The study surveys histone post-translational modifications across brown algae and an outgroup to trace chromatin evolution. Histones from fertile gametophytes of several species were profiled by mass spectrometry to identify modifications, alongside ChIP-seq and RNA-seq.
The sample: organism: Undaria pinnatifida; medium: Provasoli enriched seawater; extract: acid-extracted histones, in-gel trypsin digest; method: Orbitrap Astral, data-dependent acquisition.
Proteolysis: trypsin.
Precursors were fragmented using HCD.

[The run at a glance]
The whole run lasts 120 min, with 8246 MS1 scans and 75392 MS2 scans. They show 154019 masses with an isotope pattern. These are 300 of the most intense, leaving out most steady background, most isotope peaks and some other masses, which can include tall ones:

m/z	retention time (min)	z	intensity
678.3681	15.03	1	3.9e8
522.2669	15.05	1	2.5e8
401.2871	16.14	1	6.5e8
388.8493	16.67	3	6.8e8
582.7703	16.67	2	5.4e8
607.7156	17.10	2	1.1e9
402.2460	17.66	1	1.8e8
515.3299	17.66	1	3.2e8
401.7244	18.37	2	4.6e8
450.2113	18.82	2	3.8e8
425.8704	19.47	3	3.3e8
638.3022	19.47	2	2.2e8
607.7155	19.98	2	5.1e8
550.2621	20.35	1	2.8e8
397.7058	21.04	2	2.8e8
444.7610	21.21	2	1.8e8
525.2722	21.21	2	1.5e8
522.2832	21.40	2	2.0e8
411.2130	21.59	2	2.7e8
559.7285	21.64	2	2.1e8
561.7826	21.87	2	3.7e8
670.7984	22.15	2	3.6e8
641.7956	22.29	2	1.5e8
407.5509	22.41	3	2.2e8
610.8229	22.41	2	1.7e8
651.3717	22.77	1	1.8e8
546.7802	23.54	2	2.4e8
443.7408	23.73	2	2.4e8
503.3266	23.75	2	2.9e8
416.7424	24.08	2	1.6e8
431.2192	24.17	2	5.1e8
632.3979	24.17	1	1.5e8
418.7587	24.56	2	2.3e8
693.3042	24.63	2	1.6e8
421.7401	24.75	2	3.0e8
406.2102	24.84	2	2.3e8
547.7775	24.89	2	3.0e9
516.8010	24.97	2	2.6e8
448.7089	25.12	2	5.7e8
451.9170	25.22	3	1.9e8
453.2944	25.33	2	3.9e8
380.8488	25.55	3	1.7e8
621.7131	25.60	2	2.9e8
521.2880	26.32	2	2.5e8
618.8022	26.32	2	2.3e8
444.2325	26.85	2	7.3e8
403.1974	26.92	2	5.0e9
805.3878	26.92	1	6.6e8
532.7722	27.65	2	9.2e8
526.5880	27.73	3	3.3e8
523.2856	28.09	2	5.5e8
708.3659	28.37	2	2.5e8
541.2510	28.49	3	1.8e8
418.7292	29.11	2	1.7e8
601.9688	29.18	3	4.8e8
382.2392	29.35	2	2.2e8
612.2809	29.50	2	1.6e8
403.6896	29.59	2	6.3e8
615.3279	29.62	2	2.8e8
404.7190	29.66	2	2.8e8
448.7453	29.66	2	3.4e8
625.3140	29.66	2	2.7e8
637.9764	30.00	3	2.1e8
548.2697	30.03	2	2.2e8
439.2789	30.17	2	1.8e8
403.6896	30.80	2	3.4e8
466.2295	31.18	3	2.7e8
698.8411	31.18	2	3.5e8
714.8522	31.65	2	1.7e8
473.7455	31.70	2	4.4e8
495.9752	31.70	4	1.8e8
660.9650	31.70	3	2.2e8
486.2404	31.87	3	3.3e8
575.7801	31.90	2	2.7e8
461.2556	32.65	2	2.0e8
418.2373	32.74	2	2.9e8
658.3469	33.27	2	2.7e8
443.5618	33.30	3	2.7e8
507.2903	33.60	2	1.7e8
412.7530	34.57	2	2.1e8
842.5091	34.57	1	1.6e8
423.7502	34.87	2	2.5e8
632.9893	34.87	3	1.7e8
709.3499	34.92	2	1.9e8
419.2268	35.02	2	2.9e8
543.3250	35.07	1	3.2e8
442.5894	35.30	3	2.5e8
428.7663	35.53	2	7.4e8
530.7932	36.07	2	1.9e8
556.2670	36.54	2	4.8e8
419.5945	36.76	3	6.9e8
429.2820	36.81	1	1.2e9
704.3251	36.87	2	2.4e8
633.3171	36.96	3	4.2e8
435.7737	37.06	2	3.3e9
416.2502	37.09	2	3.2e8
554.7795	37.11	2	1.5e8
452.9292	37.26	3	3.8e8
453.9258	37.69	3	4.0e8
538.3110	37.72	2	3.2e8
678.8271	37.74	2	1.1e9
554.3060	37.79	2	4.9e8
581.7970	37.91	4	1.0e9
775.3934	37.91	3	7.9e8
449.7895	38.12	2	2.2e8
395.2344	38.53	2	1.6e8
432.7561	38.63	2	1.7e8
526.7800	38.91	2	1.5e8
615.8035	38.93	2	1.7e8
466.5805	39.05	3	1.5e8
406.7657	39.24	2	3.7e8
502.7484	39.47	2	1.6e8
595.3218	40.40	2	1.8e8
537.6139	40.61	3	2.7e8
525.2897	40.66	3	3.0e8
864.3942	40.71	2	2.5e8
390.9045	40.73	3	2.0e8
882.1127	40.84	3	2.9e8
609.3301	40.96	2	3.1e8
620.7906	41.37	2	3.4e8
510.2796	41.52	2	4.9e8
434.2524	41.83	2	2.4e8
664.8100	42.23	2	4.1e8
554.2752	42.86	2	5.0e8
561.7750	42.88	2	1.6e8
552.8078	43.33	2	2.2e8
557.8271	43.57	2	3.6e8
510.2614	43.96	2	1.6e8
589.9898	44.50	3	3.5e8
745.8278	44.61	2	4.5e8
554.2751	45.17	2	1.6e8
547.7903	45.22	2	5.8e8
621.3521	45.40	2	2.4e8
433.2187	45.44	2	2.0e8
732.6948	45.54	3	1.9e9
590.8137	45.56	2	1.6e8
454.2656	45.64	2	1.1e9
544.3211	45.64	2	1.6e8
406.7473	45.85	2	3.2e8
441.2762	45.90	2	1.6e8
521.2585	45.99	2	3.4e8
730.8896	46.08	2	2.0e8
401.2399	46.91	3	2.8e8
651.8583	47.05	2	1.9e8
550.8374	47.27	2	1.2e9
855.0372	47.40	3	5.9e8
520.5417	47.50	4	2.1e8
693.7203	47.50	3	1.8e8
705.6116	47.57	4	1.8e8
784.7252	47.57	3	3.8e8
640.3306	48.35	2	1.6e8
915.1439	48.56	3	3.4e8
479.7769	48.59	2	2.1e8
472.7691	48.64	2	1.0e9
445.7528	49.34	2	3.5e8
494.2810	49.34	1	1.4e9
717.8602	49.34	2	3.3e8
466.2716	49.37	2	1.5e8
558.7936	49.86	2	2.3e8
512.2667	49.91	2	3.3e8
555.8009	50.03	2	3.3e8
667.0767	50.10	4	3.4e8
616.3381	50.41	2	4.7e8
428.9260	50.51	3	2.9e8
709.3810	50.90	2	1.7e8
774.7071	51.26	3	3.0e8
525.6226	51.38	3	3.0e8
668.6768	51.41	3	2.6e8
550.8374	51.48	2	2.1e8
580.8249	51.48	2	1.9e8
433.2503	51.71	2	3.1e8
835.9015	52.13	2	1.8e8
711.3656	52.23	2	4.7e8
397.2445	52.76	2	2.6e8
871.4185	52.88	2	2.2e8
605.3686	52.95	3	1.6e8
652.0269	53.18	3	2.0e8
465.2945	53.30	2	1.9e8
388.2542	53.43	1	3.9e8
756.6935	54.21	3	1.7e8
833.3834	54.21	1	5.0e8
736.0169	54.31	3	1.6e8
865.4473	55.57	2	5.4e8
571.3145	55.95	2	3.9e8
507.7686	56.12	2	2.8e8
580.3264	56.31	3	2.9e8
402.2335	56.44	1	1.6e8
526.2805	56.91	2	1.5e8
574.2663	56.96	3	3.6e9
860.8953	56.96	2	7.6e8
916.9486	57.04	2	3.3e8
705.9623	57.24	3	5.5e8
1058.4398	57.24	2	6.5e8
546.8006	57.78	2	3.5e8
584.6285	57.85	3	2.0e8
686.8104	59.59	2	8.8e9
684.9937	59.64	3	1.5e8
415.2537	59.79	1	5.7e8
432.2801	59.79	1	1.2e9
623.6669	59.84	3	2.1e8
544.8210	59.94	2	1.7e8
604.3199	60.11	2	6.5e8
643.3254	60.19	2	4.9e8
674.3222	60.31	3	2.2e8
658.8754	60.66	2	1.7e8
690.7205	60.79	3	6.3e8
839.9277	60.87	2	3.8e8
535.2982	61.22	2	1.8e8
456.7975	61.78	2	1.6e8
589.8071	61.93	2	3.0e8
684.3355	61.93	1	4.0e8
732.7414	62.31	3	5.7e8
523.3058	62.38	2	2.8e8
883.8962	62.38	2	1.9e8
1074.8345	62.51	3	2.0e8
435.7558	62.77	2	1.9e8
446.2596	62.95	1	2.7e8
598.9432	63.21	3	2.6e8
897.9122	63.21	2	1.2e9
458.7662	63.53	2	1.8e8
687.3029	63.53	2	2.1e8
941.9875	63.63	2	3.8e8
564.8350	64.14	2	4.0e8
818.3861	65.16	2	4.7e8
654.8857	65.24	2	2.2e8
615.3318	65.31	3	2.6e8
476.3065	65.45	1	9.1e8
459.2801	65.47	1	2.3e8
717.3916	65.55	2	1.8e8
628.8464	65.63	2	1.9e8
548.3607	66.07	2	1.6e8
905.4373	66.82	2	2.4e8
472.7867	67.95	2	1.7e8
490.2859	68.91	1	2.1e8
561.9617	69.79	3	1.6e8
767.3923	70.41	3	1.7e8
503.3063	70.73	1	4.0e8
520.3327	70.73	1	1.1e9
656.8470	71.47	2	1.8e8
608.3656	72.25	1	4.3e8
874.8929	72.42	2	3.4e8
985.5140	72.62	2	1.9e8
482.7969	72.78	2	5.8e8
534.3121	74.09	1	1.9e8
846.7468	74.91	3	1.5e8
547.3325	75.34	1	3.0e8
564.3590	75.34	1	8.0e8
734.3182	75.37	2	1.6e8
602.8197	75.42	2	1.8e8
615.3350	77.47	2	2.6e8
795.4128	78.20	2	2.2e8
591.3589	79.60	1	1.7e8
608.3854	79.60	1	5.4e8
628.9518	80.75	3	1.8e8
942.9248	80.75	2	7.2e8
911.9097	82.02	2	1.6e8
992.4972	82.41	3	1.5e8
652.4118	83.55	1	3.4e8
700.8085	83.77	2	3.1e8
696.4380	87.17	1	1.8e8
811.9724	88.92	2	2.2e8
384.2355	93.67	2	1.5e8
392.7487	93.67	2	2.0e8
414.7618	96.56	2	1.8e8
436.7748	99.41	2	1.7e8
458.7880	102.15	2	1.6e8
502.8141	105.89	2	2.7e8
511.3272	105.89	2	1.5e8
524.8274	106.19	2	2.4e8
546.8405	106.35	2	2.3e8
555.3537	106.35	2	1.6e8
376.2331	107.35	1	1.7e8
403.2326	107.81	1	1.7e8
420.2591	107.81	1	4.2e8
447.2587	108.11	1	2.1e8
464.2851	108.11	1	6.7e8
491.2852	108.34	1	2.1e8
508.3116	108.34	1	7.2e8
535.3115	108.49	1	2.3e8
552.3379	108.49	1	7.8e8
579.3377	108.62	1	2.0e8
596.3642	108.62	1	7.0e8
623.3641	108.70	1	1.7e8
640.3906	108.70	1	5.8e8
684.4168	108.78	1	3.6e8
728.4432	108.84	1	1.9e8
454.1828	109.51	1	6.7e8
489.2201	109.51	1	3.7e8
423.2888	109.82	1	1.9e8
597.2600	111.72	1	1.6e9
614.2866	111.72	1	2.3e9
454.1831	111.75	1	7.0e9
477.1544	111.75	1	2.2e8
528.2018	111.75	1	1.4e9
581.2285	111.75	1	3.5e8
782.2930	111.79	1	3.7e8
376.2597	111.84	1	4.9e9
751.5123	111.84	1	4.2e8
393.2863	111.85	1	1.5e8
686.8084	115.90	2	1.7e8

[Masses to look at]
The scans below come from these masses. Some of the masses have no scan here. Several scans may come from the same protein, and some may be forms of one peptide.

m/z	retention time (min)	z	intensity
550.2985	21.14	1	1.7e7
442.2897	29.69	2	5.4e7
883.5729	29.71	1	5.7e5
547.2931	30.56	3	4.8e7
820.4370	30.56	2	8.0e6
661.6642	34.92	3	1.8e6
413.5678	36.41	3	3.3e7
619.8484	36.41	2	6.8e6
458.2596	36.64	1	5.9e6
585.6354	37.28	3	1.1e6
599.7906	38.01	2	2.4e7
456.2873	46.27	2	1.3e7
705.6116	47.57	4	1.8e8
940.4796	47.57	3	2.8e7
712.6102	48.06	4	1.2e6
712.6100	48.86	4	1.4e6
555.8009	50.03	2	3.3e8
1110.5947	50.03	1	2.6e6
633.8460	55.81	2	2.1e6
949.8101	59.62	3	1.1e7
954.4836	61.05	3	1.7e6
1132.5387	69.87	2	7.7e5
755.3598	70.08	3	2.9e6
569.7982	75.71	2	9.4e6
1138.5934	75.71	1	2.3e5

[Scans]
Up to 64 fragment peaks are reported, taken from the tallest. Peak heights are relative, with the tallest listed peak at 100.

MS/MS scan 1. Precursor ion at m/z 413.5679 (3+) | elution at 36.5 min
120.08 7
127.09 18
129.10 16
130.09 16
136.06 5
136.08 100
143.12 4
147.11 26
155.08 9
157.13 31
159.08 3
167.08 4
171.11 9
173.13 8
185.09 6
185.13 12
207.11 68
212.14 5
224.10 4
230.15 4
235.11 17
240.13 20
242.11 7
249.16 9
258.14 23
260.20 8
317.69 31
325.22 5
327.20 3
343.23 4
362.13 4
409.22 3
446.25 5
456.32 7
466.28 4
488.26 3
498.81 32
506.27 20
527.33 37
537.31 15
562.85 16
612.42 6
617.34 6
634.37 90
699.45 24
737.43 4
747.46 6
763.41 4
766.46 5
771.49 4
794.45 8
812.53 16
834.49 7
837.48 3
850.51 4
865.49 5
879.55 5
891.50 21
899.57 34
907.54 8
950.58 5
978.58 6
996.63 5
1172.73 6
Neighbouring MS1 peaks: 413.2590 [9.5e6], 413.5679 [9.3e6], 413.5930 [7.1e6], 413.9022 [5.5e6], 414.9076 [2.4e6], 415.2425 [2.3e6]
Putative IDs:
1. AYLGSLPAYRK (99%)
Labelled peaks:
imm(Y)	136.08
y5	634.37
a2	207.11
y5^2	317.69
y1	147.11
int. LGS	258.14
y8	891.50
int. LGS-H2O	240.13
b2	235.11
y1-H2O	129.10
y1-NH3	130.09
y4	537.31
int. LG	171.11
y7	834.49
y6	747.46
y5-NH3	617.34
y8^2	446.25
y3	466.28
int. LG-CO	143.12
int. PAYR	488.26

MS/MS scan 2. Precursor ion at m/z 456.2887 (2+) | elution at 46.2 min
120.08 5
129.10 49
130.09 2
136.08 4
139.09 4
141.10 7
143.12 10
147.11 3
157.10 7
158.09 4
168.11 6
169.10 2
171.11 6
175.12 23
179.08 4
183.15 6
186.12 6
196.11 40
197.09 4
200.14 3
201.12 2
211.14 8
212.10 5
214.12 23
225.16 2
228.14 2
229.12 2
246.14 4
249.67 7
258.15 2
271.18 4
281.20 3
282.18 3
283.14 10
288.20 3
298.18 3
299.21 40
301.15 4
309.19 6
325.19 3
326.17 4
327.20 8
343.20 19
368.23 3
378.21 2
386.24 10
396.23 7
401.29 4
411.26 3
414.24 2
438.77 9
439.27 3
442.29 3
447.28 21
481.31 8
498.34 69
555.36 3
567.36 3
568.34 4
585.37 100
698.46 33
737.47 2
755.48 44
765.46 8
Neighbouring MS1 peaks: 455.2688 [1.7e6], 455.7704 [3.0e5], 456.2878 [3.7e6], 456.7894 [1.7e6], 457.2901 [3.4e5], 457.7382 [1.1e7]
Putative IDs:
1. [Formyl]-KGLSPLLR (90%)
Labelled peaks:
y5	585.37
y4	498.34
a1	129.10
y7	755.48
a3	299.21
b2-H2O	196.11
y6	698.46
b2	214.12
y1	175.12
parent-H2O^2	447.28
a4	386.24
int. GL-CO	143.12
int. PL	211.14
y4-NH3	481.31
b3	327.20
b1	157.10
b4-H2O	396.23
y4^2	249.67
b3-H2O	309.19
a2	186.12
int. PL-CO	183.15
int. GL	171.11
y1-NH3	158.09
b2-NH3	197.09
y3	401.29
y2-NH3	271.18
y5-NH3	568.34
int. LSP	298.18
y5-H2O	567.36
int. LSPL	411.26
y2	288.20
b4	414.24
int. GLS	258.15
int. LS	201.12

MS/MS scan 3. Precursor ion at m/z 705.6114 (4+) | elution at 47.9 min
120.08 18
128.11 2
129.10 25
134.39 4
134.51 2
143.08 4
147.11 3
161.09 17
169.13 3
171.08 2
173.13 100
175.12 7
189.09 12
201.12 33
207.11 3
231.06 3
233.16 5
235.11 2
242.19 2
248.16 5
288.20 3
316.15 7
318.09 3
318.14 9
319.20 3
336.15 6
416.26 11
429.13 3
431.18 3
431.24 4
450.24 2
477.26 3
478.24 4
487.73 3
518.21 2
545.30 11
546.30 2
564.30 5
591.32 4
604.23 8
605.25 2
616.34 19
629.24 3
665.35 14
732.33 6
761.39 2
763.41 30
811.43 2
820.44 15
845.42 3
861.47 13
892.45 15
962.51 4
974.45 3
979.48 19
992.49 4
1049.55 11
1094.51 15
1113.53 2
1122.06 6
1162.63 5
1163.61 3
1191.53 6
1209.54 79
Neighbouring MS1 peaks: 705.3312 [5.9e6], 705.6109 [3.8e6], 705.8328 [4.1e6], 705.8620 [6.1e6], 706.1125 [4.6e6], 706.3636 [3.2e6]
Putative IDs:
1. TSFIKPYNNDPSVGHLSTPVTSSAATK (99%)
Labelled peaks:
y1-H2O	129.10
imm(F)	120.08
a2	161.09
y17^2	820.44
y7	665.35
y9	861.47
b2	189.09
y11	1049.55
b3-H2O	318.14
int. PYNND	604.23
b3	336.15
y6	564.30
y12	1162.63
y2	248.16
y9^2	431.24
y10	962.51
int. PSVGHL	591.32
int. PSVGH	478.24
y1	147.11
y5	477.26
y3	319.20
b2-H2O	171.08
y17-H2O^2	811.43
y22-NH3^2	1113.53

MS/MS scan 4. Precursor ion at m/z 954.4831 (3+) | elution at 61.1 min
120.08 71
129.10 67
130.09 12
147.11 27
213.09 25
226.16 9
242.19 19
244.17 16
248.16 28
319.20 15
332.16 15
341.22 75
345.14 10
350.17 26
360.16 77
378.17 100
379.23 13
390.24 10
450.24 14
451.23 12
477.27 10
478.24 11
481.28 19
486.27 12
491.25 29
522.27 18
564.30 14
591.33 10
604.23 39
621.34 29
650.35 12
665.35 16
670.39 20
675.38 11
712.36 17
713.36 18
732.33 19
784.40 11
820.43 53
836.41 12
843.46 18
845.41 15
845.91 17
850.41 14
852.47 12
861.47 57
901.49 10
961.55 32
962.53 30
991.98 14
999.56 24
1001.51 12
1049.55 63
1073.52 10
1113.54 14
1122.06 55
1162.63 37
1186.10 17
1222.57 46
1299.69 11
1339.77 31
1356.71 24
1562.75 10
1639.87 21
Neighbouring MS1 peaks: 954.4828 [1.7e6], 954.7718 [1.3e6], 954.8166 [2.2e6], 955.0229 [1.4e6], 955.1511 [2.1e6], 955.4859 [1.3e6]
Compared with scan 3, this peptide measures about 42.01 Da heavier. Recurring here: scan 3's y3, y5, y6, y7, y9, y11, y12 and y17^2. Shifted by that mass: that scan's b3 to 378.17.
Putative IDs:
1. [Acetyl]-TSFIKPYNNDPSVGHLSTPVTSSAATK (99%)
Labelled peaks:
b3	378.17
b3-H2O	360.16
imm(F)	120.08
y1-H2O	129.10
y11	1049.55
y9	861.47
y22^2	1122.06
y17^2	820.43
b10	1222.57
int. PYNND	604.23
y12	1162.63
b4	491.25
y2	248.16
y1	147.11
a3	350.17
b2-H2O	213.09
y14	1356.71
y17	1639.87
int. IK	242.19
y9-H2O	843.46
y23^2	1186.10
y7	665.35
y3	319.20
y22-NH3^2	1113.54
y20^2	991.98
y6	564.30
b15^2	850.41
y13^2	650.35
y1-NH3	130.09
int. PSVGH	478.24
y13	1299.69
int. PSVGHL	591.33
y5	477.27
y21^2	1073.52
y4	390.24
b14	1562.75
int. KP	226.16

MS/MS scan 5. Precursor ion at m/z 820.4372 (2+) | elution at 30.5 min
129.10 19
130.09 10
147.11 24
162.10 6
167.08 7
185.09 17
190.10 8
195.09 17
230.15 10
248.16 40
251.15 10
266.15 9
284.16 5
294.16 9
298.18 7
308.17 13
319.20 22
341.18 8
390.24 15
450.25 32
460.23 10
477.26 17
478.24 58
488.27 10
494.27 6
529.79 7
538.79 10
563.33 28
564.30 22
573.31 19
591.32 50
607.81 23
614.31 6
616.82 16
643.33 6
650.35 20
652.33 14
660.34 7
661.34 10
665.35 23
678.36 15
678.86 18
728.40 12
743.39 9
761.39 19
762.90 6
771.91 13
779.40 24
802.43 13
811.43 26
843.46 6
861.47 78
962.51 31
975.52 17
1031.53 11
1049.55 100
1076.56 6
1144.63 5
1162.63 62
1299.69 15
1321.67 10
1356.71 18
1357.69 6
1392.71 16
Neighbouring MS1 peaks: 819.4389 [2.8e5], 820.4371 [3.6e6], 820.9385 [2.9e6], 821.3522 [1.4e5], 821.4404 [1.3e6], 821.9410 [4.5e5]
Relative to scan 3, this peptide measures about 1179.56 Da lighter. Shared peaks include scan 3's y3, y5, y6, y7, y9, y10, y11 and y12.
Putative IDs:
1. PSVGHLSTPVTSSAATK (99%)
Labelled peaks:
y11	1049.55
y9	861.47
y12	1162.63
b5	478.24
b6	591.32
y2	248.16
a5	450.25
y10	962.51
a6	563.33
parent-H2O^2	811.43
b8	779.40
y1	147.11
y7	665.35
y3	319.20
y6	564.30
y13^2	650.35
y1-H2O	129.10
b8-H2O	761.39
y14	1356.71
y14^2	678.86
int. GH	195.09
b2	185.09
b10	975.52
y5	477.26
b15	1392.71
b13-H2O^2	616.82
y4	390.24
y13	1299.69
b7	678.36
b14-H2O^2	652.33
y16^2	771.91
int. GHL	308.17
y15^2	728.40
y11-H2O	1031.53
int. HL	251.15
b14	1321.67
b14^2	661.34
b5-H2O	460.23
y1-NH3	130.09
b11^2	538.79
b10^2	488.27
y2-H2O	230.15
int. VGH	294.16
b3-H2O	266.15
b4	341.18
b7-H2O	660.34
int. TPV	298.18
b2-H2O	167.08
b11-H2O^2	529.79
b11	1076.56
y9-H2O	843.46
b3	284.16
y12-H2O	1144.63

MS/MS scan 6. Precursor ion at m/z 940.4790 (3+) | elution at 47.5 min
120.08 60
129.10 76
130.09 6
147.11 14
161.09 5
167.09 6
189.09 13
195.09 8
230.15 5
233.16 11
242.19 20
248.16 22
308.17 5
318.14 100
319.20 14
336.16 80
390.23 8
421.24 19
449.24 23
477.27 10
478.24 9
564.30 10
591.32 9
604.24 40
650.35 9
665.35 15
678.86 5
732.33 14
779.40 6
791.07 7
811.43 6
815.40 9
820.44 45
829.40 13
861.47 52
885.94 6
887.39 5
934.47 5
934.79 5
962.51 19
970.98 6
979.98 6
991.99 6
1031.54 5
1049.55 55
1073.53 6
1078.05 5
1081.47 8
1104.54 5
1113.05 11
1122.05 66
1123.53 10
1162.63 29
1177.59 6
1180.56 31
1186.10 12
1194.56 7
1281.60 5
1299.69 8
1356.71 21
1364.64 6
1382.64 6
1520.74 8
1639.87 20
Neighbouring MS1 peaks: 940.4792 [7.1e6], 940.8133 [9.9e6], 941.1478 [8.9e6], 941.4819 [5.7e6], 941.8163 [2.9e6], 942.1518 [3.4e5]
The same neutral mass as scan 3, in a different charge state and at about the same time. Shared peaks include scan 3's y5, y6, y7, y9, y10, y11, y12 and y17^2.
Putative IDs:
1. TSFIKPYNNDPSVGHLSTPVTSSAATK (99%)
Labelled peaks:
b3-H2O	318.14
b3	336.16
y1-H2O	129.10
y22^2	1122.05
imm(F)	120.08
y11	1049.55
y9	861.47
y17^2	820.44
int. PYNND	604.24
b10	1180.56
y12	1162.63
b4	449.24
y2	248.16
y14	1356.71
int. IK	242.19
y17	1639.87
y10	962.51
a4	421.24
y7	665.35
y1	147.11
y3	319.20
b2	189.09
b15^2	829.40
y23^2	1186.10
y22-H2O^2	1113.05
y6	564.30
y5	477.27
int. PSVGH	478.24
y13^2	650.35
int. PSVGHL	591.32
y4	390.23
y13	1299.69
int. GH	195.09
b14	1520.74
y20^2	991.99
y1-NH3	130.09
b18^2	979.98
y21^2	1073.53
b18-H2O^2	970.98
y23-NH3^2	1177.59
b16^2	885.94
y17-H2O^2	811.43
b12	1364.64
int. GH-CO	167.09
y14^2	678.86
a2	161.09
y2-H2O	230.15
b20^2	1078.05
y11-H2O	1031.54
int. GHL	308.17
parent-H2O^3	934.47

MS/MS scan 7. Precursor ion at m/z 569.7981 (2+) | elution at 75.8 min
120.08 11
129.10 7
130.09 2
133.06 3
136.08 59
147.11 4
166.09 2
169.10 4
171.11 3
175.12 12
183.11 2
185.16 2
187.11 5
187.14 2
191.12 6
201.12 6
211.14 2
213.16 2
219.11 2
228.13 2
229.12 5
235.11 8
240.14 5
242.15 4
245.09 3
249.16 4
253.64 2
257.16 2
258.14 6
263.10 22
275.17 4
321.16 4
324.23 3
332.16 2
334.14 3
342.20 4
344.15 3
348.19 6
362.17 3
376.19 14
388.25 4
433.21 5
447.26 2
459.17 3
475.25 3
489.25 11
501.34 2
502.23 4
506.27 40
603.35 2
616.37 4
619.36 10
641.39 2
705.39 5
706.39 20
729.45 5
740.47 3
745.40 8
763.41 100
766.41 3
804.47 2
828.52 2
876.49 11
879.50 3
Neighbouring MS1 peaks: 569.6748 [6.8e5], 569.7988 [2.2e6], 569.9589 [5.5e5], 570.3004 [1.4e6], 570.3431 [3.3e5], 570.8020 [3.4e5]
Putative IDs:
1. [Formyl]-AYLGSLPAYR (90%)
Labelled peaks:
y7	763.41
imm(Y)	136.08
y4	506.27
b2	263.10
y6	706.39
b3	376.19
y1	175.12
y4-NH3	489.25
y8	876.49
y5	619.36
y7-H2O	745.40
a2	235.11
int. SL	201.12
int. LGS	258.14
a3	348.19
int. LGS-H2O	240.14
b4	433.21
b5-H2O	502.23
y2-NH3	321.16
int. PA	169.10
int. LG	171.11
b2-H2O	245.09
int. LP	211.14
int. SL-H2O	183.11
int. PAY	332.16

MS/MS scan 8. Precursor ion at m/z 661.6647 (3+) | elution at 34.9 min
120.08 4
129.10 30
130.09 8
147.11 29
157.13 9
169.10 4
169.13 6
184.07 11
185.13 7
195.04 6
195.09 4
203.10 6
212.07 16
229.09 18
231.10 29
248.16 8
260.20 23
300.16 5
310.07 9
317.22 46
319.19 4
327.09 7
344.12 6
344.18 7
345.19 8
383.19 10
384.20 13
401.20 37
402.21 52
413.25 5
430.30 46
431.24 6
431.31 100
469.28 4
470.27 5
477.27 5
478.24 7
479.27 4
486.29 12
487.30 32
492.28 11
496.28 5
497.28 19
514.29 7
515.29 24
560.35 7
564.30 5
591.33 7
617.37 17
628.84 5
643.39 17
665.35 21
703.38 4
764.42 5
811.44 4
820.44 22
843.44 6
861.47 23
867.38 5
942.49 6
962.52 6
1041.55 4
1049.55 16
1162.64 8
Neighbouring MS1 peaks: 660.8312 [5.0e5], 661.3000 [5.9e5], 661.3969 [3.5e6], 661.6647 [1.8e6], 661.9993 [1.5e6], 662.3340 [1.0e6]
Relative to scan 5, this peptide measures about 343.11 Da heavier. Shared peaks include scan 5's y3, y5, y6, y7, y9, y10, y11 and y12.
Putative IDs:
1. NNDPSVGHLSTPVTSSAATK (99%)
Labelled peaks:
y1-H2O	129.10
y1	147.11
y9	861.47
y17^2	820.44
y7	665.35
b2	229.09
b2-NH3	212.07
y11	1049.55
y12	1162.64
y2	248.16
y1-NH3	130.09
int. PSVGH	478.24
b3-NH3	327.09
int. PSVGHL	591.33
y9^2	431.24
b3	344.12
y10	962.52
y6	564.30
y8	764.42
y5	477.27
y17-H2O^2	811.44
y3	319.19

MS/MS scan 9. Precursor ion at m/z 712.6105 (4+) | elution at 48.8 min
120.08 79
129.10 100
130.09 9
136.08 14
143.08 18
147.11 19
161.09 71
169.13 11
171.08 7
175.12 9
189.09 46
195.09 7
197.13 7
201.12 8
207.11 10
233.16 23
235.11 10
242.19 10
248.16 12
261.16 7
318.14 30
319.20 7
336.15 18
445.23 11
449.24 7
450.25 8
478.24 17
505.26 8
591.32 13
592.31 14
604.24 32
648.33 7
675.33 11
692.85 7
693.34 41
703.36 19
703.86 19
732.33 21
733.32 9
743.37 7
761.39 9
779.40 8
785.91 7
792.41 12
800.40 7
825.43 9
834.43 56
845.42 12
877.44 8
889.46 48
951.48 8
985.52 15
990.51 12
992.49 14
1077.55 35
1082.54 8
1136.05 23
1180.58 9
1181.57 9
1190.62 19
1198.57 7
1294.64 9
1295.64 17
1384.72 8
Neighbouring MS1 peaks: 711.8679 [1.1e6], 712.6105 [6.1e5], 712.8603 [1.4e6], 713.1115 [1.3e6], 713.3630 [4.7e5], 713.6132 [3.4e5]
Against scan 3, this peptide measures about 28.00 Da heavier. The peaks in common include scan 3's b2, b3, y1, y2 and y3. Moved by the same mass, divided by the ion's charge: scan 3's y5 to 505.26, y7 to 693.34, y9 to 889.46, y9^2 to 445.23, y10 to 990.51.
Putative IDs:
1. TSFIKPYNNDPSVGHLSTPVTSS[Formyl]AATK (70%)
2. TSFIKPYNNDPSVGHLSTPVTS[Formyl]SAATK (10%)
3. TSFIKPYNNDPSVGHLSTPVT[Formyl]SSAATK (10%)
Localization is not certain.
Labelled peaks (best match):
y1-H2O	129.10
imm(F)	120.08
a2	161.09
y17^2	834.43
y9	889.46
b2	189.09
y7	693.34
y11	1077.55
int. PYNND	604.24
b3-H2O	318.14
y22^2	1136.05
int. FI-CO	233.16
y12	1190.62
y1	147.11
b3	336.15
int. AA	143.08
int. PSVGH	478.24
imm(Y)	136.08
int. PSVGHL	591.32
y8	792.41
y10	990.51
y2	248.16
int. PV-CO	169.13
y7-H2O	675.33
y9^2	445.23
int. SF-CO	207.11
int. IK	242.19
int. SF	235.11
y17-H2O^2	825.43
b10	1180.58
y1-NH3	130.09
b8	951.48
y14	1384.72
b16-NH3^2	877.44
y5	505.26
int. LS	201.12
y16^2	785.91
b2-H2O	171.08
y23^3	800.40
int. PV	197.13
int. GH	195.09
b4	449.24
int. FI	261.16
y3	319.20
y14^2	692.85

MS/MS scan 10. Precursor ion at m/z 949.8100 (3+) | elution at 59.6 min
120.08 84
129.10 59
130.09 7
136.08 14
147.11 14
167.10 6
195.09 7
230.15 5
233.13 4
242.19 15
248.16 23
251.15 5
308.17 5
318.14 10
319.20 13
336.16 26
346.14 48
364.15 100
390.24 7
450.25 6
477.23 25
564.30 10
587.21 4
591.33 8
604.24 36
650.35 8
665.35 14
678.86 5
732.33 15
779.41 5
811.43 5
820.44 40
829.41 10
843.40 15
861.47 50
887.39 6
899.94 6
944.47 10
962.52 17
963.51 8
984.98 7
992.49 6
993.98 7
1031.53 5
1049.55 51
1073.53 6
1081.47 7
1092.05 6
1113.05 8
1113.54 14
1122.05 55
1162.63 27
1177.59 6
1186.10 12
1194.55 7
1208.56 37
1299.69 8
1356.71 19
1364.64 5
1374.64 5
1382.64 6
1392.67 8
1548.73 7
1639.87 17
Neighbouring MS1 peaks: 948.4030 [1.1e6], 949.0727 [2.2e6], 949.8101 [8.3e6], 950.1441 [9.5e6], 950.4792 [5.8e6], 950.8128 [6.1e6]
Against scan 3, this peptide measures about 27.99 Da heavier. The peaks in common include that scan's y3, y6, y7, y9, y10, y11, y12 and y17^2. Moved by the same mass: scan 3's b3 to 364.15.
Putative IDs:
1. [Formyl]-TSFIKPYNNDPSVGHLSTPVTSSAATK (70%)
2. TS[Formyl]FIKPYNNDPSVGHLSTPVTSSAATK (10%)
3. T[Formyl]SFIKPYNNDPSVGHLSTPVTSSAATK (5%)
Localization is not certain.
Labelled peaks (best match):
b3	364.15
imm(F)	120.08
y1-H2O	129.10
y22^2	1122.05
y11	1049.55
y9	861.47
b3-H2O	346.14
y17^2	820.44
b10	1208.56
int. PYNND	604.24
y12	1162.63
a3	336.16
b4	477.23
y2	248.16
y14	1356.71
y17	1639.87
y10	962.52
int. IK	242.19
b15^2	843.40
y7	665.35
y22-NH3^2	1113.54
y1	147.11
imm(Y)	136.08
y3	319.20
y6	564.30
y22-H2O^2	1113.05
y13^2	650.35
int. PSVGHL	591.33
y13	1299.69
int. GH	195.09
y4	390.24
b14	1548.73
b18-H2O^2	984.98
y1-NH3	130.09
b18^2	993.98
y21^2	1073.53
b20^2	1092.05
b16^2	899.94
y17-H2O^2	811.43
y14^2	678.86
int. GHL	308.17
int. HL	251.15
b12-H2O	1374.64
y2-H2O	230.15
y11-H2O	1031.53

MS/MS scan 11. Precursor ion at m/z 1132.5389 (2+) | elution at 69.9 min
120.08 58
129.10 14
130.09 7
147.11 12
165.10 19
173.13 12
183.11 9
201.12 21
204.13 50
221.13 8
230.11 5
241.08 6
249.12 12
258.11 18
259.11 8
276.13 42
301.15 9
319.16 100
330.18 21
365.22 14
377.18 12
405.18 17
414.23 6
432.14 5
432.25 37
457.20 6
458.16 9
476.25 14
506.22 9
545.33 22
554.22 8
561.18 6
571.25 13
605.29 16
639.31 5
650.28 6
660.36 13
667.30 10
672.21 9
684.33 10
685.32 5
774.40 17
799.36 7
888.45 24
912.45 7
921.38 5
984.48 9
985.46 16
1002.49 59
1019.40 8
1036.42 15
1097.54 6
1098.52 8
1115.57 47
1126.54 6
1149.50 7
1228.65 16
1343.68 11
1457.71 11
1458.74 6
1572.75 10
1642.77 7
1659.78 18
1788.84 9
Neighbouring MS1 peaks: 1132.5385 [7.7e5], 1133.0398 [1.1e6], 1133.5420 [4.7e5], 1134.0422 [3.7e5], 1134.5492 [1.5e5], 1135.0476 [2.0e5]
Putative IDs:
1. VTFQESDNDIINNNDLLN[Deamidated]GK (99%)
Labelled peaks:
y3	319.16
y9	1002.49
imm(F)	120.08
y2	204.13
y10	1115.57
int. FQ	276.13
y4	432.25
y8	888.45
y5	545.33
b2	201.12
b3-H2O	330.18
int. QE	258.11
y15	1659.78
y7	774.40
int. FQE	405.18
y9-NH3	985.46
y11	1228.65
b5	605.29
b9	1036.42
y1-H2O	129.10
b4	476.25
y6	660.36
y1	147.11
int. TFQ	377.18
a2	173.13
int. TF	249.12
y12	1343.68
y14	1572.75
b2-H2O	183.11
y3-H2O	301.15
int. TF-CO	221.13
b9-NH3	1019.40
y1-NH3	130.09
b10	1149.50
y4-H2O	414.23
int. NNDL	457.20
int. SDND	432.14
int. QE-CO	230.11

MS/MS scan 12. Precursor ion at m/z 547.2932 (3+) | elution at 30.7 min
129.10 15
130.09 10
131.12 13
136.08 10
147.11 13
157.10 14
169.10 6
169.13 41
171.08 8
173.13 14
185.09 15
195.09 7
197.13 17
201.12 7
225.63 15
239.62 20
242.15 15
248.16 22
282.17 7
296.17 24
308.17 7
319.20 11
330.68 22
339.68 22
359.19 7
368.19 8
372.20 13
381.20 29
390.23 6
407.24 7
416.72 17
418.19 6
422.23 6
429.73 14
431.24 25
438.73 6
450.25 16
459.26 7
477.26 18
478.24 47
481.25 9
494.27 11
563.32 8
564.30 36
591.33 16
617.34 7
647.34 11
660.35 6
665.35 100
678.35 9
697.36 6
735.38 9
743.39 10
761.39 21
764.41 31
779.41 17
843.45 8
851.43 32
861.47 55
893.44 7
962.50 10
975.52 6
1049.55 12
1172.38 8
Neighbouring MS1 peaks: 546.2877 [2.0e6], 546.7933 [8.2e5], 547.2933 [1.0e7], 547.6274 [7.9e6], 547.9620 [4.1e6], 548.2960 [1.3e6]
The same neutral mass as scan 5, in a different charge state and at about the same time. The peaks in common include scan 5's y1, y2, y3, y5, y6, y7, y9 and y11.
Putative IDs:
1. PSVGHLSTPVTSSAATK (99%)
Labelled peaks:
y7	665.35
y9	861.47
b5	478.24
int. PV-CO	169.13
y6	564.30
y8	764.41
b8-H2O^2	381.20
y9^2	431.24
b6^2	296.17
b7-H2O^2	330.68
b7^2	339.68
y2	248.16
b8-H2O	761.39
b5^2	239.62
y5	477.26
int. PV	197.13
b8	779.41
a5	450.25
b6	591.33
y1-H2O	129.10
b2	185.09
a2	157.10
int. LS-CO	173.13
b9-H2O^2	429.73
y1	147.11
y11	1049.55
y3	319.20
y7-H2O	647.34
y1-NH3	130.09
b7	678.35
y9-H2O	843.45
int. LS	201.12
y5-H2O	459.26
int. GHL	308.17
int. GH	195.09
int. VGHL	407.24
b9^2	438.73
y9-H2O^2	422.23
b10	975.52
b7-H2O	660.35

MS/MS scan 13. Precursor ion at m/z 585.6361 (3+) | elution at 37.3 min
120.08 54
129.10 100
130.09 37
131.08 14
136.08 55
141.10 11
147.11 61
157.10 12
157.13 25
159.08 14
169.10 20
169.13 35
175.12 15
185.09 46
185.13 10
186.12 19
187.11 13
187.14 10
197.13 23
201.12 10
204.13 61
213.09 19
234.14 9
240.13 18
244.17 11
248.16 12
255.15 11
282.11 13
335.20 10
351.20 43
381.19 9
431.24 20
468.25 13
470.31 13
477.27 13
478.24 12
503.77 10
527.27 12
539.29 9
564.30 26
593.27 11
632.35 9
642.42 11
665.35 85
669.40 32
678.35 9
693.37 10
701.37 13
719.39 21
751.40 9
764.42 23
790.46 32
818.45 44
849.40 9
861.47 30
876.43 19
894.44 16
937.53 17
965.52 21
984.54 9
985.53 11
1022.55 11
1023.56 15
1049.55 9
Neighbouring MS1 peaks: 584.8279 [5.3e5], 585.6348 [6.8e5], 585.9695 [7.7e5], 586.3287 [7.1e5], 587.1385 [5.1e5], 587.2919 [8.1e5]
Against scan 5, this peptide measures about 115.03 Da heavier. Recurring here: scan 5's y1, y2, y5, y6, y7, y9 and y11. Shifted by that mass: scan 5's b5 to 593.27 (b6 here), b8 to 894.44 (b9 here).
Putative IDs:
1. DPSVGHLSTPVTSSAATK (99%)
Labelled peaks:
y1-H2O	129.10
y7	665.35
y1	147.11
a2	185.09
y1-NH3	130.09
y9	861.47
y6	564.30
y8	764.42
y15-H2O^2	719.39
y9^2	431.24
b9-H2O	876.43
b2	213.09
b9	894.44
y4-NH3^2	187.11
b3-H2O	282.11
y5	477.27
y2	248.16
int. PSVGH	478.24
b6	593.27
y11	1049.55
int. SVGH	381.19

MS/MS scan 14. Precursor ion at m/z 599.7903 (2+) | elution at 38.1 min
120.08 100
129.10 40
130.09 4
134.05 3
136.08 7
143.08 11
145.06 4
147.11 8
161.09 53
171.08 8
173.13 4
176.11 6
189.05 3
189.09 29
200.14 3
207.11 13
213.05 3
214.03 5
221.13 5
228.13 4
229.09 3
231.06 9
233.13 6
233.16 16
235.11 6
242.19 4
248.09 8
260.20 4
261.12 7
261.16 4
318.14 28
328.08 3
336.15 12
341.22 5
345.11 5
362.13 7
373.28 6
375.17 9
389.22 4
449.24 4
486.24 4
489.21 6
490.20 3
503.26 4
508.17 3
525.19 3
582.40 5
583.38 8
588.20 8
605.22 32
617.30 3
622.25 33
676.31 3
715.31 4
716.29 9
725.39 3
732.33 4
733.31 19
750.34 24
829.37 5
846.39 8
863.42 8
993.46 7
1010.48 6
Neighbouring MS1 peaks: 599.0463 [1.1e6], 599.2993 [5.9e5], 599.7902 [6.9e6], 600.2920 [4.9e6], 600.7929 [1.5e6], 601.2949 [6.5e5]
Compared with scan 6, the neutral mass is about 1620.85 Da lighter. The peaks in common include that scan's b2, b3 and b4.
Putative IDs:
1. TSFIKPYNND (99%)
Labelled peaks:
imm(F)	120.08
a2	161.09
y5	622.25
y5-NH3	605.22
b2	189.09
b3-H2O	318.14
y6	750.34
y6-NH3	733.31
int. FI-CO	233.16
int. SF-CO	207.11
b3	336.15
int. PYN	375.17
y2-NH3	231.06
y2	248.09
b2-H2O	171.08
y7	863.42
y7-NH3	846.39
int. PY	261.12
y3	362.13
imm(Y)	136.08
y8-NH3	993.46
int. PYNN	489.21
int. PY-CO	233.13
int. SF	235.11
y3-NH3	345.11
y6-H2O	732.33
int. KPYN	503.26
int. IK	242.19
int. FI	261.16
int. KPY	389.22
b4	449.24
y1	134.05
y4-NH3	508.17
int. NN	229.09
y4	525.19

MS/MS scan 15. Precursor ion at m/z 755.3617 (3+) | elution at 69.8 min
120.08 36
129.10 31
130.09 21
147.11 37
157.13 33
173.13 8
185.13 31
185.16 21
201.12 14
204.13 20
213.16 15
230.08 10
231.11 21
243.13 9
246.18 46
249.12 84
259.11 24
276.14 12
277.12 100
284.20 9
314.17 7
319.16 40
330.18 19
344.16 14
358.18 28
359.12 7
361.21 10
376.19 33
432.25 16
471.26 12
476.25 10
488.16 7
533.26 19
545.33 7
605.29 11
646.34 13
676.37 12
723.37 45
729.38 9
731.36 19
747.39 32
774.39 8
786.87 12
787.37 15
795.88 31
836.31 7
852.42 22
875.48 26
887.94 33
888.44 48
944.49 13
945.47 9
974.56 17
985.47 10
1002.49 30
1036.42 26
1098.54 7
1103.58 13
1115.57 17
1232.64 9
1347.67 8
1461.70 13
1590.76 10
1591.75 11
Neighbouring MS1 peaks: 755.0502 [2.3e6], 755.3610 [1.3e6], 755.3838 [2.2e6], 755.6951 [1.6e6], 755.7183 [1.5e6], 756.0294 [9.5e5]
Same neutral mass as scan 11, in a different charge state and at about the same time. Recurring here: scan 11's y2, y3, y4, y5, y7, y8, y9 and y10.
Putative IDs:
1. VTFQESDNDIINNNDLLN[Deamidated]GK (99%)
Labelled peaks:
y8	888.44
y3	319.16
y1	147.11
imm(F)	120.08
y1-H2O	129.10
y9	1002.49
b9	1036.42
y1-NH3	130.09
y2	204.13
b3-H2O	330.18
y10	1115.57
y4	432.25
y14^2 isotope	787.37
b2	201.12
y14^2	786.87
b5	605.29
b4	476.25
y9-NH3	985.47
a2	173.13
y7	774.39
y5	545.33
y10-NH3	1098.54

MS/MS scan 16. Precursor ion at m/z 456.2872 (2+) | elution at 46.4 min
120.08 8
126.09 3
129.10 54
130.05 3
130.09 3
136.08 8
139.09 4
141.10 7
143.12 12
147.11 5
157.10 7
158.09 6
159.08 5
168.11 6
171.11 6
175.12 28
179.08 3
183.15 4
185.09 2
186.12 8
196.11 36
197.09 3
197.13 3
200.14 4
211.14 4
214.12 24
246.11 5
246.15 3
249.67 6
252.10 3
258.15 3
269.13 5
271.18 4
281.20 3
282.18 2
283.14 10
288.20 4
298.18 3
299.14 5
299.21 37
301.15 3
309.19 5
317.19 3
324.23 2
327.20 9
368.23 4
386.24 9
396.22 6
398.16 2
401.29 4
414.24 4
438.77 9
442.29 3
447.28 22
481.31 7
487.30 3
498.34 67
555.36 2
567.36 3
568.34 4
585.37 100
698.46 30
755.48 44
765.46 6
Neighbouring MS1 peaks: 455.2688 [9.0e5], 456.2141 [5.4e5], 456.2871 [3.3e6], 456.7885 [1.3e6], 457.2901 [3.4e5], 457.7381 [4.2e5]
The same precursor as scan 2 and at about the same time. Shared peaks include scan 2's y1, y2, y3, y4, y4^2, y5, y6 and y7.
Putative IDs:
1. [Formyl]-KGLSPLLR (90%)
Labelled peaks:
y5	585.37
y4	498.34
a1	129.10
y7	755.48
a3	299.21
b2-H2O	196.11
y6	698.46
y1	175.12
b2	214.12
parent-H2O^2	447.28
int. GL-CO	143.12
a4	386.24
b3	327.20
a2	186.12
b1	157.10
y4-NH3	481.31
y1-NH3	158.09
int. GL	171.11
b4-H2O	396.22
y4^2	249.67
b3-H2O	309.19
y3	401.29
int. PL	211.14
y2-NH3	271.18
y5-NH3	568.34
int. PL-CO	183.15
y2	288.20
b4	414.24
y5-H2O	567.36
b2-NH3	197.09
int. LSP	298.18
int. GLS	258.15
int. PLL	324.23
int. SP	185.09

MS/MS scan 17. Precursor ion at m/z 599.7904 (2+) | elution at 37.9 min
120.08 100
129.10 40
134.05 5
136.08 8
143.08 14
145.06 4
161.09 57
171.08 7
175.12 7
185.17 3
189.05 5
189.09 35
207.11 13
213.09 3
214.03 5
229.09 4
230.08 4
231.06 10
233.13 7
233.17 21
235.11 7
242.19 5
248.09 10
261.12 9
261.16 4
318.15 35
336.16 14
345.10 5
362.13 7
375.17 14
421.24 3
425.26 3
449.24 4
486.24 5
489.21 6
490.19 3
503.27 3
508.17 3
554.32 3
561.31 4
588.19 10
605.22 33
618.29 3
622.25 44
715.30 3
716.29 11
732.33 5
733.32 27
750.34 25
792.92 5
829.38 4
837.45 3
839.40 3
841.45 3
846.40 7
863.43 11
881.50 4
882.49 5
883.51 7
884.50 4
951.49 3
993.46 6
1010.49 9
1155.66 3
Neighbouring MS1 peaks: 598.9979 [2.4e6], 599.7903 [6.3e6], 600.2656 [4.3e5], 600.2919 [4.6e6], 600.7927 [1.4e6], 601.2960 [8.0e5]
Same precursor as scan 14 and at about the same time. The peaks in common include that scan's b3, b4, y1, y2, y3, y5, y6 and y7.
Putative IDs:
1. TSFIKPYNND (99%)
Labelled peaks:
imm(F)	120.08
a2	161.09
y5	622.25
b2	189.09
b3-H2O	318.15
y5-NH3	605.22
y6-NH3	733.32
y6	750.34
int. FI-CO	233.17
b3	336.16
int. PYN	375.17
int. SF-CO	207.11
y7	863.43
y2-NH3	231.06
y2	248.09
int. PY	261.12
y8	1010.49
imm(Y)	136.08
y7-NH3	846.40
int. PY-CO	233.13
y3	362.13
int. SF	235.11
b2-H2O	171.08
int. PYNN	489.21
y8-NH3	993.46
y6-H2O	732.33
y1	134.05
int. IK	242.19
y3-NH3	345.10
int. FI	261.16
int. NN	229.09
b4	449.24
y2-H2O	230.08
y4-NH3	508.17
a4	421.24
b7	837.45
int. KPYN	503.27
b8	951.49

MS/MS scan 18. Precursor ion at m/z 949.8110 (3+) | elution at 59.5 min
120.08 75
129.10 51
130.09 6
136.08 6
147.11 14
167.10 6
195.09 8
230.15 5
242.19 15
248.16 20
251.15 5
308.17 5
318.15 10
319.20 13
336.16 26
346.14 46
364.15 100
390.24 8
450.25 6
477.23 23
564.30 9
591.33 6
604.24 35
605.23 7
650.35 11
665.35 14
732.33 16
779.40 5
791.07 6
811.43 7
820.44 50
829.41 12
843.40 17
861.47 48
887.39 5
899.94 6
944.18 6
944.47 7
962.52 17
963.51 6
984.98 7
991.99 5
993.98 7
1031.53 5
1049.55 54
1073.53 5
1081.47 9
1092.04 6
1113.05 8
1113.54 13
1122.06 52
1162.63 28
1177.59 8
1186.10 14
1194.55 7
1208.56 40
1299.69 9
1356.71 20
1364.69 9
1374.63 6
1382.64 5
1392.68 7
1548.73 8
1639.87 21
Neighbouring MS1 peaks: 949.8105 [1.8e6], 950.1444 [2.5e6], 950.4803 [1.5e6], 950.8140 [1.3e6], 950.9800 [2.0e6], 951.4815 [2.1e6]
Against scan 3, this peptide measures about 27.99 Da heavier. Recurring here: that scan's y3, y6, y7, y9, y10, y11, y12 and y17^2. Moved by the same mass: that scan's b3 to 364.15.
Putative IDs:
1. [Formyl]-TSFIKPYNNDPSVGHLSTPVTSSAATK (75%)
2. TS[Formyl]FIKPYNNDPSVGHLSTPVTSSAATK (5%)
3. T[Formyl]SFIKPYNNDPSVGHLSTPVTSSAATK (5%)
Localization is not certain.
Labelled peaks (best match):
b3	364.15
imm(F)	120.08
y11	1049.55
y22^2	1122.06
y1-H2O	129.10
y17^2	820.44
y9	861.47
b3-H2O	346.14
b10	1208.56
int. PYNND	604.24
y12	1162.63
a3	336.16
b4	477.23
y17	1639.87
y14	1356.71
y2	248.16
y10	962.52
b15^2	843.40
int. IK	242.19
y1	147.11
y7	665.35
y22-NH3^2	1113.54
y3	319.20
y13^2	650.35
y6	564.30
y13	1299.69
y22-H2O^2	1113.05
y4	390.24
b14	1548.73
int. GH	195.09
y17-H2O^2	811.43
b18-H2O^2	984.98
b18^2	993.98
b16^2	899.94
b20^2	1092.04
y1-NH3	130.09
imm(Y)	136.08
b12-H2O	1374.63
int. PSVGHL	591.33
y20^2	991.99
y21^2	1073.53
int. HL	251.15
int. GHL	308.17
y11-H2O	1031.53
y2-H2O	230.15

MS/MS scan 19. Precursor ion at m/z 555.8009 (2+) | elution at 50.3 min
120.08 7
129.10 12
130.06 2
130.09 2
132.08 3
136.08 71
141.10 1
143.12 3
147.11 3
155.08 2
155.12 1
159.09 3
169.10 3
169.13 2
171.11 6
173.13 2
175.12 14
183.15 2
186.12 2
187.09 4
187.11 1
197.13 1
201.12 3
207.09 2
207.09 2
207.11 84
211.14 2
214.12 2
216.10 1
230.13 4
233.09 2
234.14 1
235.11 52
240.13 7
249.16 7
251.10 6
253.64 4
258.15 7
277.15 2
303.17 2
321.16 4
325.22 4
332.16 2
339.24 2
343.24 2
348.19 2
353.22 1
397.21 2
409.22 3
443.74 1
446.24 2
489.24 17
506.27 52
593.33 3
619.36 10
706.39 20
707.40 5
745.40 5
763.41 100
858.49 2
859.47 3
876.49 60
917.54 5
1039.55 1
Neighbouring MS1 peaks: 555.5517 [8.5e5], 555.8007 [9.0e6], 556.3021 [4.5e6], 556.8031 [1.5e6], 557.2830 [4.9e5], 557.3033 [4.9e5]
Compared with scan 7, this peptide measures about 27.99 Da lighter. Recurring here: that scan's y1, y4, y5, y6, y7 and y8. Moved by the same mass: scan 7's b2 to 235.11, b3 to 348.19.
Putative IDs:
1. AYLGSLPAYR (99%)
Labelled peaks:
y7	763.41
a2	207.11
imm(Y)	136.08
y8	876.49
b2	235.11
y4	506.27
y6	706.39
y4-NH3	489.24
y1	175.12
y5	619.36
int. YL-CO	249.16
int. LG	171.11
y7-H2O	745.40
y2-NH3	321.16
y8-NH3	859.47
int. SL	201.12
int. PA	169.10
y3	409.22
int. LG-CO	143.12
int. PAY	332.16
int. LP-CO	183.15
y8-H2O	858.49
b3	348.19
int. YL	277.15
int. LP	211.14
int. SL-CO	173.13
int. PA-CO	141.10
y9	1039.55

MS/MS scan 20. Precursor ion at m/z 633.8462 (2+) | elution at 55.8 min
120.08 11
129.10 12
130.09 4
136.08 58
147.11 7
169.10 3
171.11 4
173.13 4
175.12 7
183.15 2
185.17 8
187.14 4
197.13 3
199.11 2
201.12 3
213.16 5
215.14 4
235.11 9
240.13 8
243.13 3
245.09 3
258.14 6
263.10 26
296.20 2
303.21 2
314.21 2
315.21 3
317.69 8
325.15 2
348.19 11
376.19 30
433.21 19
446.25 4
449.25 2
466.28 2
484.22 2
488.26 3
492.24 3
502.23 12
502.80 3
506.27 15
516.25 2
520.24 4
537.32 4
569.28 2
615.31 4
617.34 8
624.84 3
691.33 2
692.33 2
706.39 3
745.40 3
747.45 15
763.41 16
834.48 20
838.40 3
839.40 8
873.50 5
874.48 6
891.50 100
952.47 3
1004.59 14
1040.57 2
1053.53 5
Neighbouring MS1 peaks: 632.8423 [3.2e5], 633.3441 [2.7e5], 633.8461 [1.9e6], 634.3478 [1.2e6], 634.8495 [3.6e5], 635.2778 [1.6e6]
Compared with scan 1, the neutral mass is about 28.00 Da heavier. The peaks in common include that scan's y1, y3, y4, y5^2, y6, y7, y8 and y8^2. Moved by the same mass: scan 1's b2 to 263.10.
Putative IDs:
1. [Formyl]-AYLGSLPAYRK (90%)
Labelled peaks:
y8	891.50
imm(Y)	136.08
b3	376.19
b2	263.10
y7	834.48
b4	433.21
y6	747.45
y9	1004.59
y1-H2O	129.10
b5-H2O	502.23
a3	348.19
a2	235.11
int. LGS-H2O	240.13
y5-NH3	617.34
y5^2	317.69
y1	147.11
y8-NH3	874.48
int. LGS	258.14
y8-H2O	873.50
b6-H2O	615.31
y1-NH3	130.09
b5	520.24
int. LG	171.11
int. SL-CO	173.13
y4	537.32
y8^2	446.25
a5	492.24
parent-H2O^2	624.84
int. PAYR	488.26
int. PA	169.10
y9^2	502.80
b2-H2O	245.09
int. SL	201.12
y2	303.21
y3	466.28
y3-NH3	449.25

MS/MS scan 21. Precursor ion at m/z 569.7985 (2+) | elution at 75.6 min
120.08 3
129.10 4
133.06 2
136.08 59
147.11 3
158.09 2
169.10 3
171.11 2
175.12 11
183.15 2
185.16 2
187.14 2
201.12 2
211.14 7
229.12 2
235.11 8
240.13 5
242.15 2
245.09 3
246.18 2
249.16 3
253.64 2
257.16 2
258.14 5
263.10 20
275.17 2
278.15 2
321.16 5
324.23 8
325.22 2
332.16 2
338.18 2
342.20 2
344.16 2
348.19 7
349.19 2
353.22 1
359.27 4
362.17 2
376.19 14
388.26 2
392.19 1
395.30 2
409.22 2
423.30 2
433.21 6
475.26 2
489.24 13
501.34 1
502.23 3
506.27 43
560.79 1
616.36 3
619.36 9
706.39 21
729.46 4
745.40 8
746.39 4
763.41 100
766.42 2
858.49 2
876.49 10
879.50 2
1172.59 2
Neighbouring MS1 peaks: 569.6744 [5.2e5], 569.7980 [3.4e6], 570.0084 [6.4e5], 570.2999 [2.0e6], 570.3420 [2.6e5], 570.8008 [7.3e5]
The same precursor as scan 7 and at about the same time. The peaks in common include that scan's b3, b4, y1, y4, y5, y6, y7 and y8.
Putative IDs:
1. [Formyl]-AYLGSLPAYR (90%)
Labelled peaks:
y7	763.41
imm(Y)	136.08
y4	506.27
y6	706.39
b2	263.10
b3	376.19
y4-NH3	489.24
y1	175.12
y8	876.49
y5	619.36
y7-H2O	745.40
a2	235.11
int. LP	211.14
a3	348.19
b4	433.21
int. LGS	258.14
y2-NH3	321.16
int. LGS-H2O	240.13
b5-H2O	502.23
int. PA	169.10
b2-H2O	245.09
int. LP-CO	183.15
y2	338.18
int. SL	201.12
int. PAY	332.16
int. LG	171.11
y8-H2O	858.49
y3	409.22
y1-NH3	158.09
y3-NH3	392.19
parent-H2O^2	560.79

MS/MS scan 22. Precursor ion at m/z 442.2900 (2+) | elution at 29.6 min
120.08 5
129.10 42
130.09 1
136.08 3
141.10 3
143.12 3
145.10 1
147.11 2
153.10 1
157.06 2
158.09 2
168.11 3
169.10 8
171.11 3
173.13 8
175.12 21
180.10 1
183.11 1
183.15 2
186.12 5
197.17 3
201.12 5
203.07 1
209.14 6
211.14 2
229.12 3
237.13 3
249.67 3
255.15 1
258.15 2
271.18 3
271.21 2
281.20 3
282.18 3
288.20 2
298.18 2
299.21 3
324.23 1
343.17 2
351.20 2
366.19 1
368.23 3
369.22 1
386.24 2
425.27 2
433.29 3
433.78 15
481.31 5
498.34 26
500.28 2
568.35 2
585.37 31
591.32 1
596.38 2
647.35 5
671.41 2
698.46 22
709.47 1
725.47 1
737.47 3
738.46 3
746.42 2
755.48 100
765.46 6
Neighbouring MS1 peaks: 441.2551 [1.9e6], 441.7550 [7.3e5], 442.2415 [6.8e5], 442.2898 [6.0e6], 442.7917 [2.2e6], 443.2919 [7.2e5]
Compared with scan 16, this peptide measures about 27.99 Da lighter. Shared peaks include scan 16's y1, y2, y4, y4^2, y5, y6 and y7. Moved by the same mass: that scan's b2 to 186.12, b3 to 299.21, b4 to 386.24.
Putative IDs:
1. KGLSPLLR (99%)
Labelled peaks:
y7	755.48
y5	585.37
y4	498.34
y6	698.46
y1	175.12
parent-NH3^2	433.78
b2-NH3	169.10
int. LS-CO	173.13
y4-NH3	481.31
b2	186.12
int. LS	201.12
b4-H2O	368.23
b2-H2O	168.11
b3	299.21
b3-NH3	282.18
int. GL	171.11
y2-NH3	271.18
parent-H2O^2	433.29
b3-H2O	281.20
y4^2	249.67
y7-NH3	738.46
int. GL-CO	143.12
y7-H2O	737.47
y1-NH3	158.09
b4	386.24
int. PL	211.14
y5-NH3	568.35
int. PL-CO	183.15
b6	596.38
a3	271.21
y2	288.20
int. LSP	298.18
int. GLS	258.15
int. LS-H2O	183.11
int. PLL	324.23

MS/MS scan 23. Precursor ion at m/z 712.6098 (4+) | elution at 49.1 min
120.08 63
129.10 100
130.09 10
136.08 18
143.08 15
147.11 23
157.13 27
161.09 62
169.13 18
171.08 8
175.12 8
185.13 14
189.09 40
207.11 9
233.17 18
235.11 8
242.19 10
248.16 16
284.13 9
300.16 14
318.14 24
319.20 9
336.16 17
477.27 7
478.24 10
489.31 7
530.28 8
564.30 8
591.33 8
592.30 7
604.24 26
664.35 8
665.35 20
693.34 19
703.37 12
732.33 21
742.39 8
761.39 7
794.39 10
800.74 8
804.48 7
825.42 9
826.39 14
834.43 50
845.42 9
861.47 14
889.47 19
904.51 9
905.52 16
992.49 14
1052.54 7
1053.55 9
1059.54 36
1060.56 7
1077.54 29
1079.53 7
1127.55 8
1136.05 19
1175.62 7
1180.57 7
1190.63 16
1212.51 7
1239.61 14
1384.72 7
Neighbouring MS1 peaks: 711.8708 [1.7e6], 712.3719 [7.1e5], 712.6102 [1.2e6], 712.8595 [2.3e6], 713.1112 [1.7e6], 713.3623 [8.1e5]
Putative IDs:
1. TSFIKPYNNDPSVGHLSTPVT[Formyl]SSAATK (35%)
2. TSFIKPYNNDPSVGHLS[Formyl]TPVTSSAATK (20%)
3. TSFIKPYNNDPSVGHLST[Formyl]PVTSSAATK (20%)
4. TSFIKPYNNDPSVGHLSTPVTS[Formyl]SAATK (15%)
Localization is not certain.
Labelled peaks (best match):
y1-H2O	129.10
imm(F)	120.08
a2	161.09
y17^2	834.43
b2	189.09
y11-H2O	1059.54
y11	1077.54
int. PYNND	604.24
b3-H2O	318.14
y1	147.11
y22^2	1136.05
y7	693.34
y9	889.47
imm(Y)	136.08
b3	336.16
y12	1190.63
y2	248.16
int. AA	143.08
int. PSVGH	478.24
y1-NH3	130.09
int. IK	242.19
y17-H2O^2	825.42
int. SF-CO	207.11
y3	319.20
y15^2	742.39
int. PSVGHL	591.33
int. SF	235.11
y6	564.30
y22-NH3^2	1127.55
b2-H2O	171.08
y13^2	664.35
b10	1180.57
y14	1384.72
y5	477.27

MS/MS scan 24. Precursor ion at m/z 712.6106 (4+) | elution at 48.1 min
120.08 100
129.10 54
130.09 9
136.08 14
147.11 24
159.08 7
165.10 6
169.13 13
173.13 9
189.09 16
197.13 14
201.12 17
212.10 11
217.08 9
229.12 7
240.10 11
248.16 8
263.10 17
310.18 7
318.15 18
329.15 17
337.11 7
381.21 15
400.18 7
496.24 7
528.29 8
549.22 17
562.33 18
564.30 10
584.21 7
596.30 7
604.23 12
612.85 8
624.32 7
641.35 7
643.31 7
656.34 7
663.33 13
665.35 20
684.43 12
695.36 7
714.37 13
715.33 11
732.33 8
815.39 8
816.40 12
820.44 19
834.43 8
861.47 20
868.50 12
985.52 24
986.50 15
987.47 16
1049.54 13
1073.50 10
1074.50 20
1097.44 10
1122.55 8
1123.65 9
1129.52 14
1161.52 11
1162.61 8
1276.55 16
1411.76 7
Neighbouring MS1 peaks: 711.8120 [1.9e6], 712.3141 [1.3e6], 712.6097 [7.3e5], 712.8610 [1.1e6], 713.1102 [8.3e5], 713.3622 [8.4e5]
Putative IDs: unidentified

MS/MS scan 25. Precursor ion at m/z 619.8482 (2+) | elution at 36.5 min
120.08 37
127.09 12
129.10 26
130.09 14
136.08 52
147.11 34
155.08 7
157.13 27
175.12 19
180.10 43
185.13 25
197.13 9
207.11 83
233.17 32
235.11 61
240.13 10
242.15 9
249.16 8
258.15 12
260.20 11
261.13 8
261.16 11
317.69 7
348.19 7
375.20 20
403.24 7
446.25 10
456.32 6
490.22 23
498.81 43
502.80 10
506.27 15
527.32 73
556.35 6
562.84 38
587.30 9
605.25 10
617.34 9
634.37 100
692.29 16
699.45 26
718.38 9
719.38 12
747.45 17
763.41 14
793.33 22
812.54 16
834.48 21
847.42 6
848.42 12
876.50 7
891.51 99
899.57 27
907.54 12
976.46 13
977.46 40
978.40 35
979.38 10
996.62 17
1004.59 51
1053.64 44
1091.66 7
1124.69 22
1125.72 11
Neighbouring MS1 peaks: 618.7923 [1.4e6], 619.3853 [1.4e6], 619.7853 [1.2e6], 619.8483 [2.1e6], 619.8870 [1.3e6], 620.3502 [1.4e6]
Same neutral mass as scan 1, in a different charge state and at about the same time. Recurring here: scan 1's b2, y1, y5, y5^2, y6, y7 and y8.
Putative IDs:
1. AYLGSLPAYRK (99%)
Labelled peaks:
y5	634.37
y8	891.51
a2	207.11
b2	235.11
imm(Y)	136.08
y9	1004.59
y1	147.11
y1-H2O	129.10
y7	834.48
y6	747.45
y1-NH3	130.09
int. LGS	258.15
int. LGS-H2O	240.13
y9^2	502.80
y5-NH3	617.34
b3	348.19
y5^2	317.69

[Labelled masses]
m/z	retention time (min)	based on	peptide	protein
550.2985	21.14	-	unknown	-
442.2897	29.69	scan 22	KGLSPLLR	psaL
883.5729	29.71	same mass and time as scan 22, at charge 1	KGLSPLLR	psaL
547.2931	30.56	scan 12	PSVGHLSTPVTSSAATK	psaL
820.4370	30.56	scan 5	PSVGHLSTPVTSSAATK	psaL
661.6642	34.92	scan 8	NNDPSVGHLSTPVTSSAATK	psaL
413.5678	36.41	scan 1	AYLGSLPAYRK	psaL
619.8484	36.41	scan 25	AYLGSLPAYRK	psaL
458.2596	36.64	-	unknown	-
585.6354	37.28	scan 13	DPSVGHLSTPVTSSAATK	psaL
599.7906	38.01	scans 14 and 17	TSFIKPYNND	psaL
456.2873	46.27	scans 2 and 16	[Formyl]-KGLSPLLR	psaL
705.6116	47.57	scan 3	TSFIKPYNNDPSVGHLSTPVTSSAATK	psaL
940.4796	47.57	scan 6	TSFIKPYNNDPSVGHLSTPVTSSAATK	psaL
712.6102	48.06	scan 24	unknown	-
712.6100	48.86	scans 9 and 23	TSFIKPYNNDPSVGHLSTPVTSS[Formyl]AATK (site uncertain)	psaL
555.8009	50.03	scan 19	AYLGSLPAYR	psaL
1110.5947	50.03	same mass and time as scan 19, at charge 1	AYLGSLPAYR	psaL
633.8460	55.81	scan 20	[Formyl]-AYLGSLPAYRK	psaL
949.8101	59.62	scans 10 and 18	[Formyl]-TSFIKPYNNDPSVGHLSTPVTSSAATK (site uncertain)	psaL
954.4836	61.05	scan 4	[Acetyl]-TSFIKPYNNDPSVGHLSTPVTSSAATK	psaL
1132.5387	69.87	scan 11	VTFQESDNDIINNNDLLN[Deamidated]GK	psaL
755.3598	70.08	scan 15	VTFQESDNDIINNNDLLN[Deamidated]GK	psaL
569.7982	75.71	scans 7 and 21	[Formyl]-AYLGSLPAYR	psaL
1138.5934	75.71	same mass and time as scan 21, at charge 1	[Formyl]-AYLGSLPAYR	psaL

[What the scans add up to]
- Scans 1, 2, 3, 4, 5, 6, 7, 8, 9, 10, 11, 12, 13, 14, 15, 16, 17, 18, 19, 20, 21, 22, 23 and 25: 9 peptides of Photosystem I reaction center subunit XI (psaL, A0A6B7II19, Scytosiphon promiscuus). These scans cover residues 2-46 and 99-118 of its 146 residues.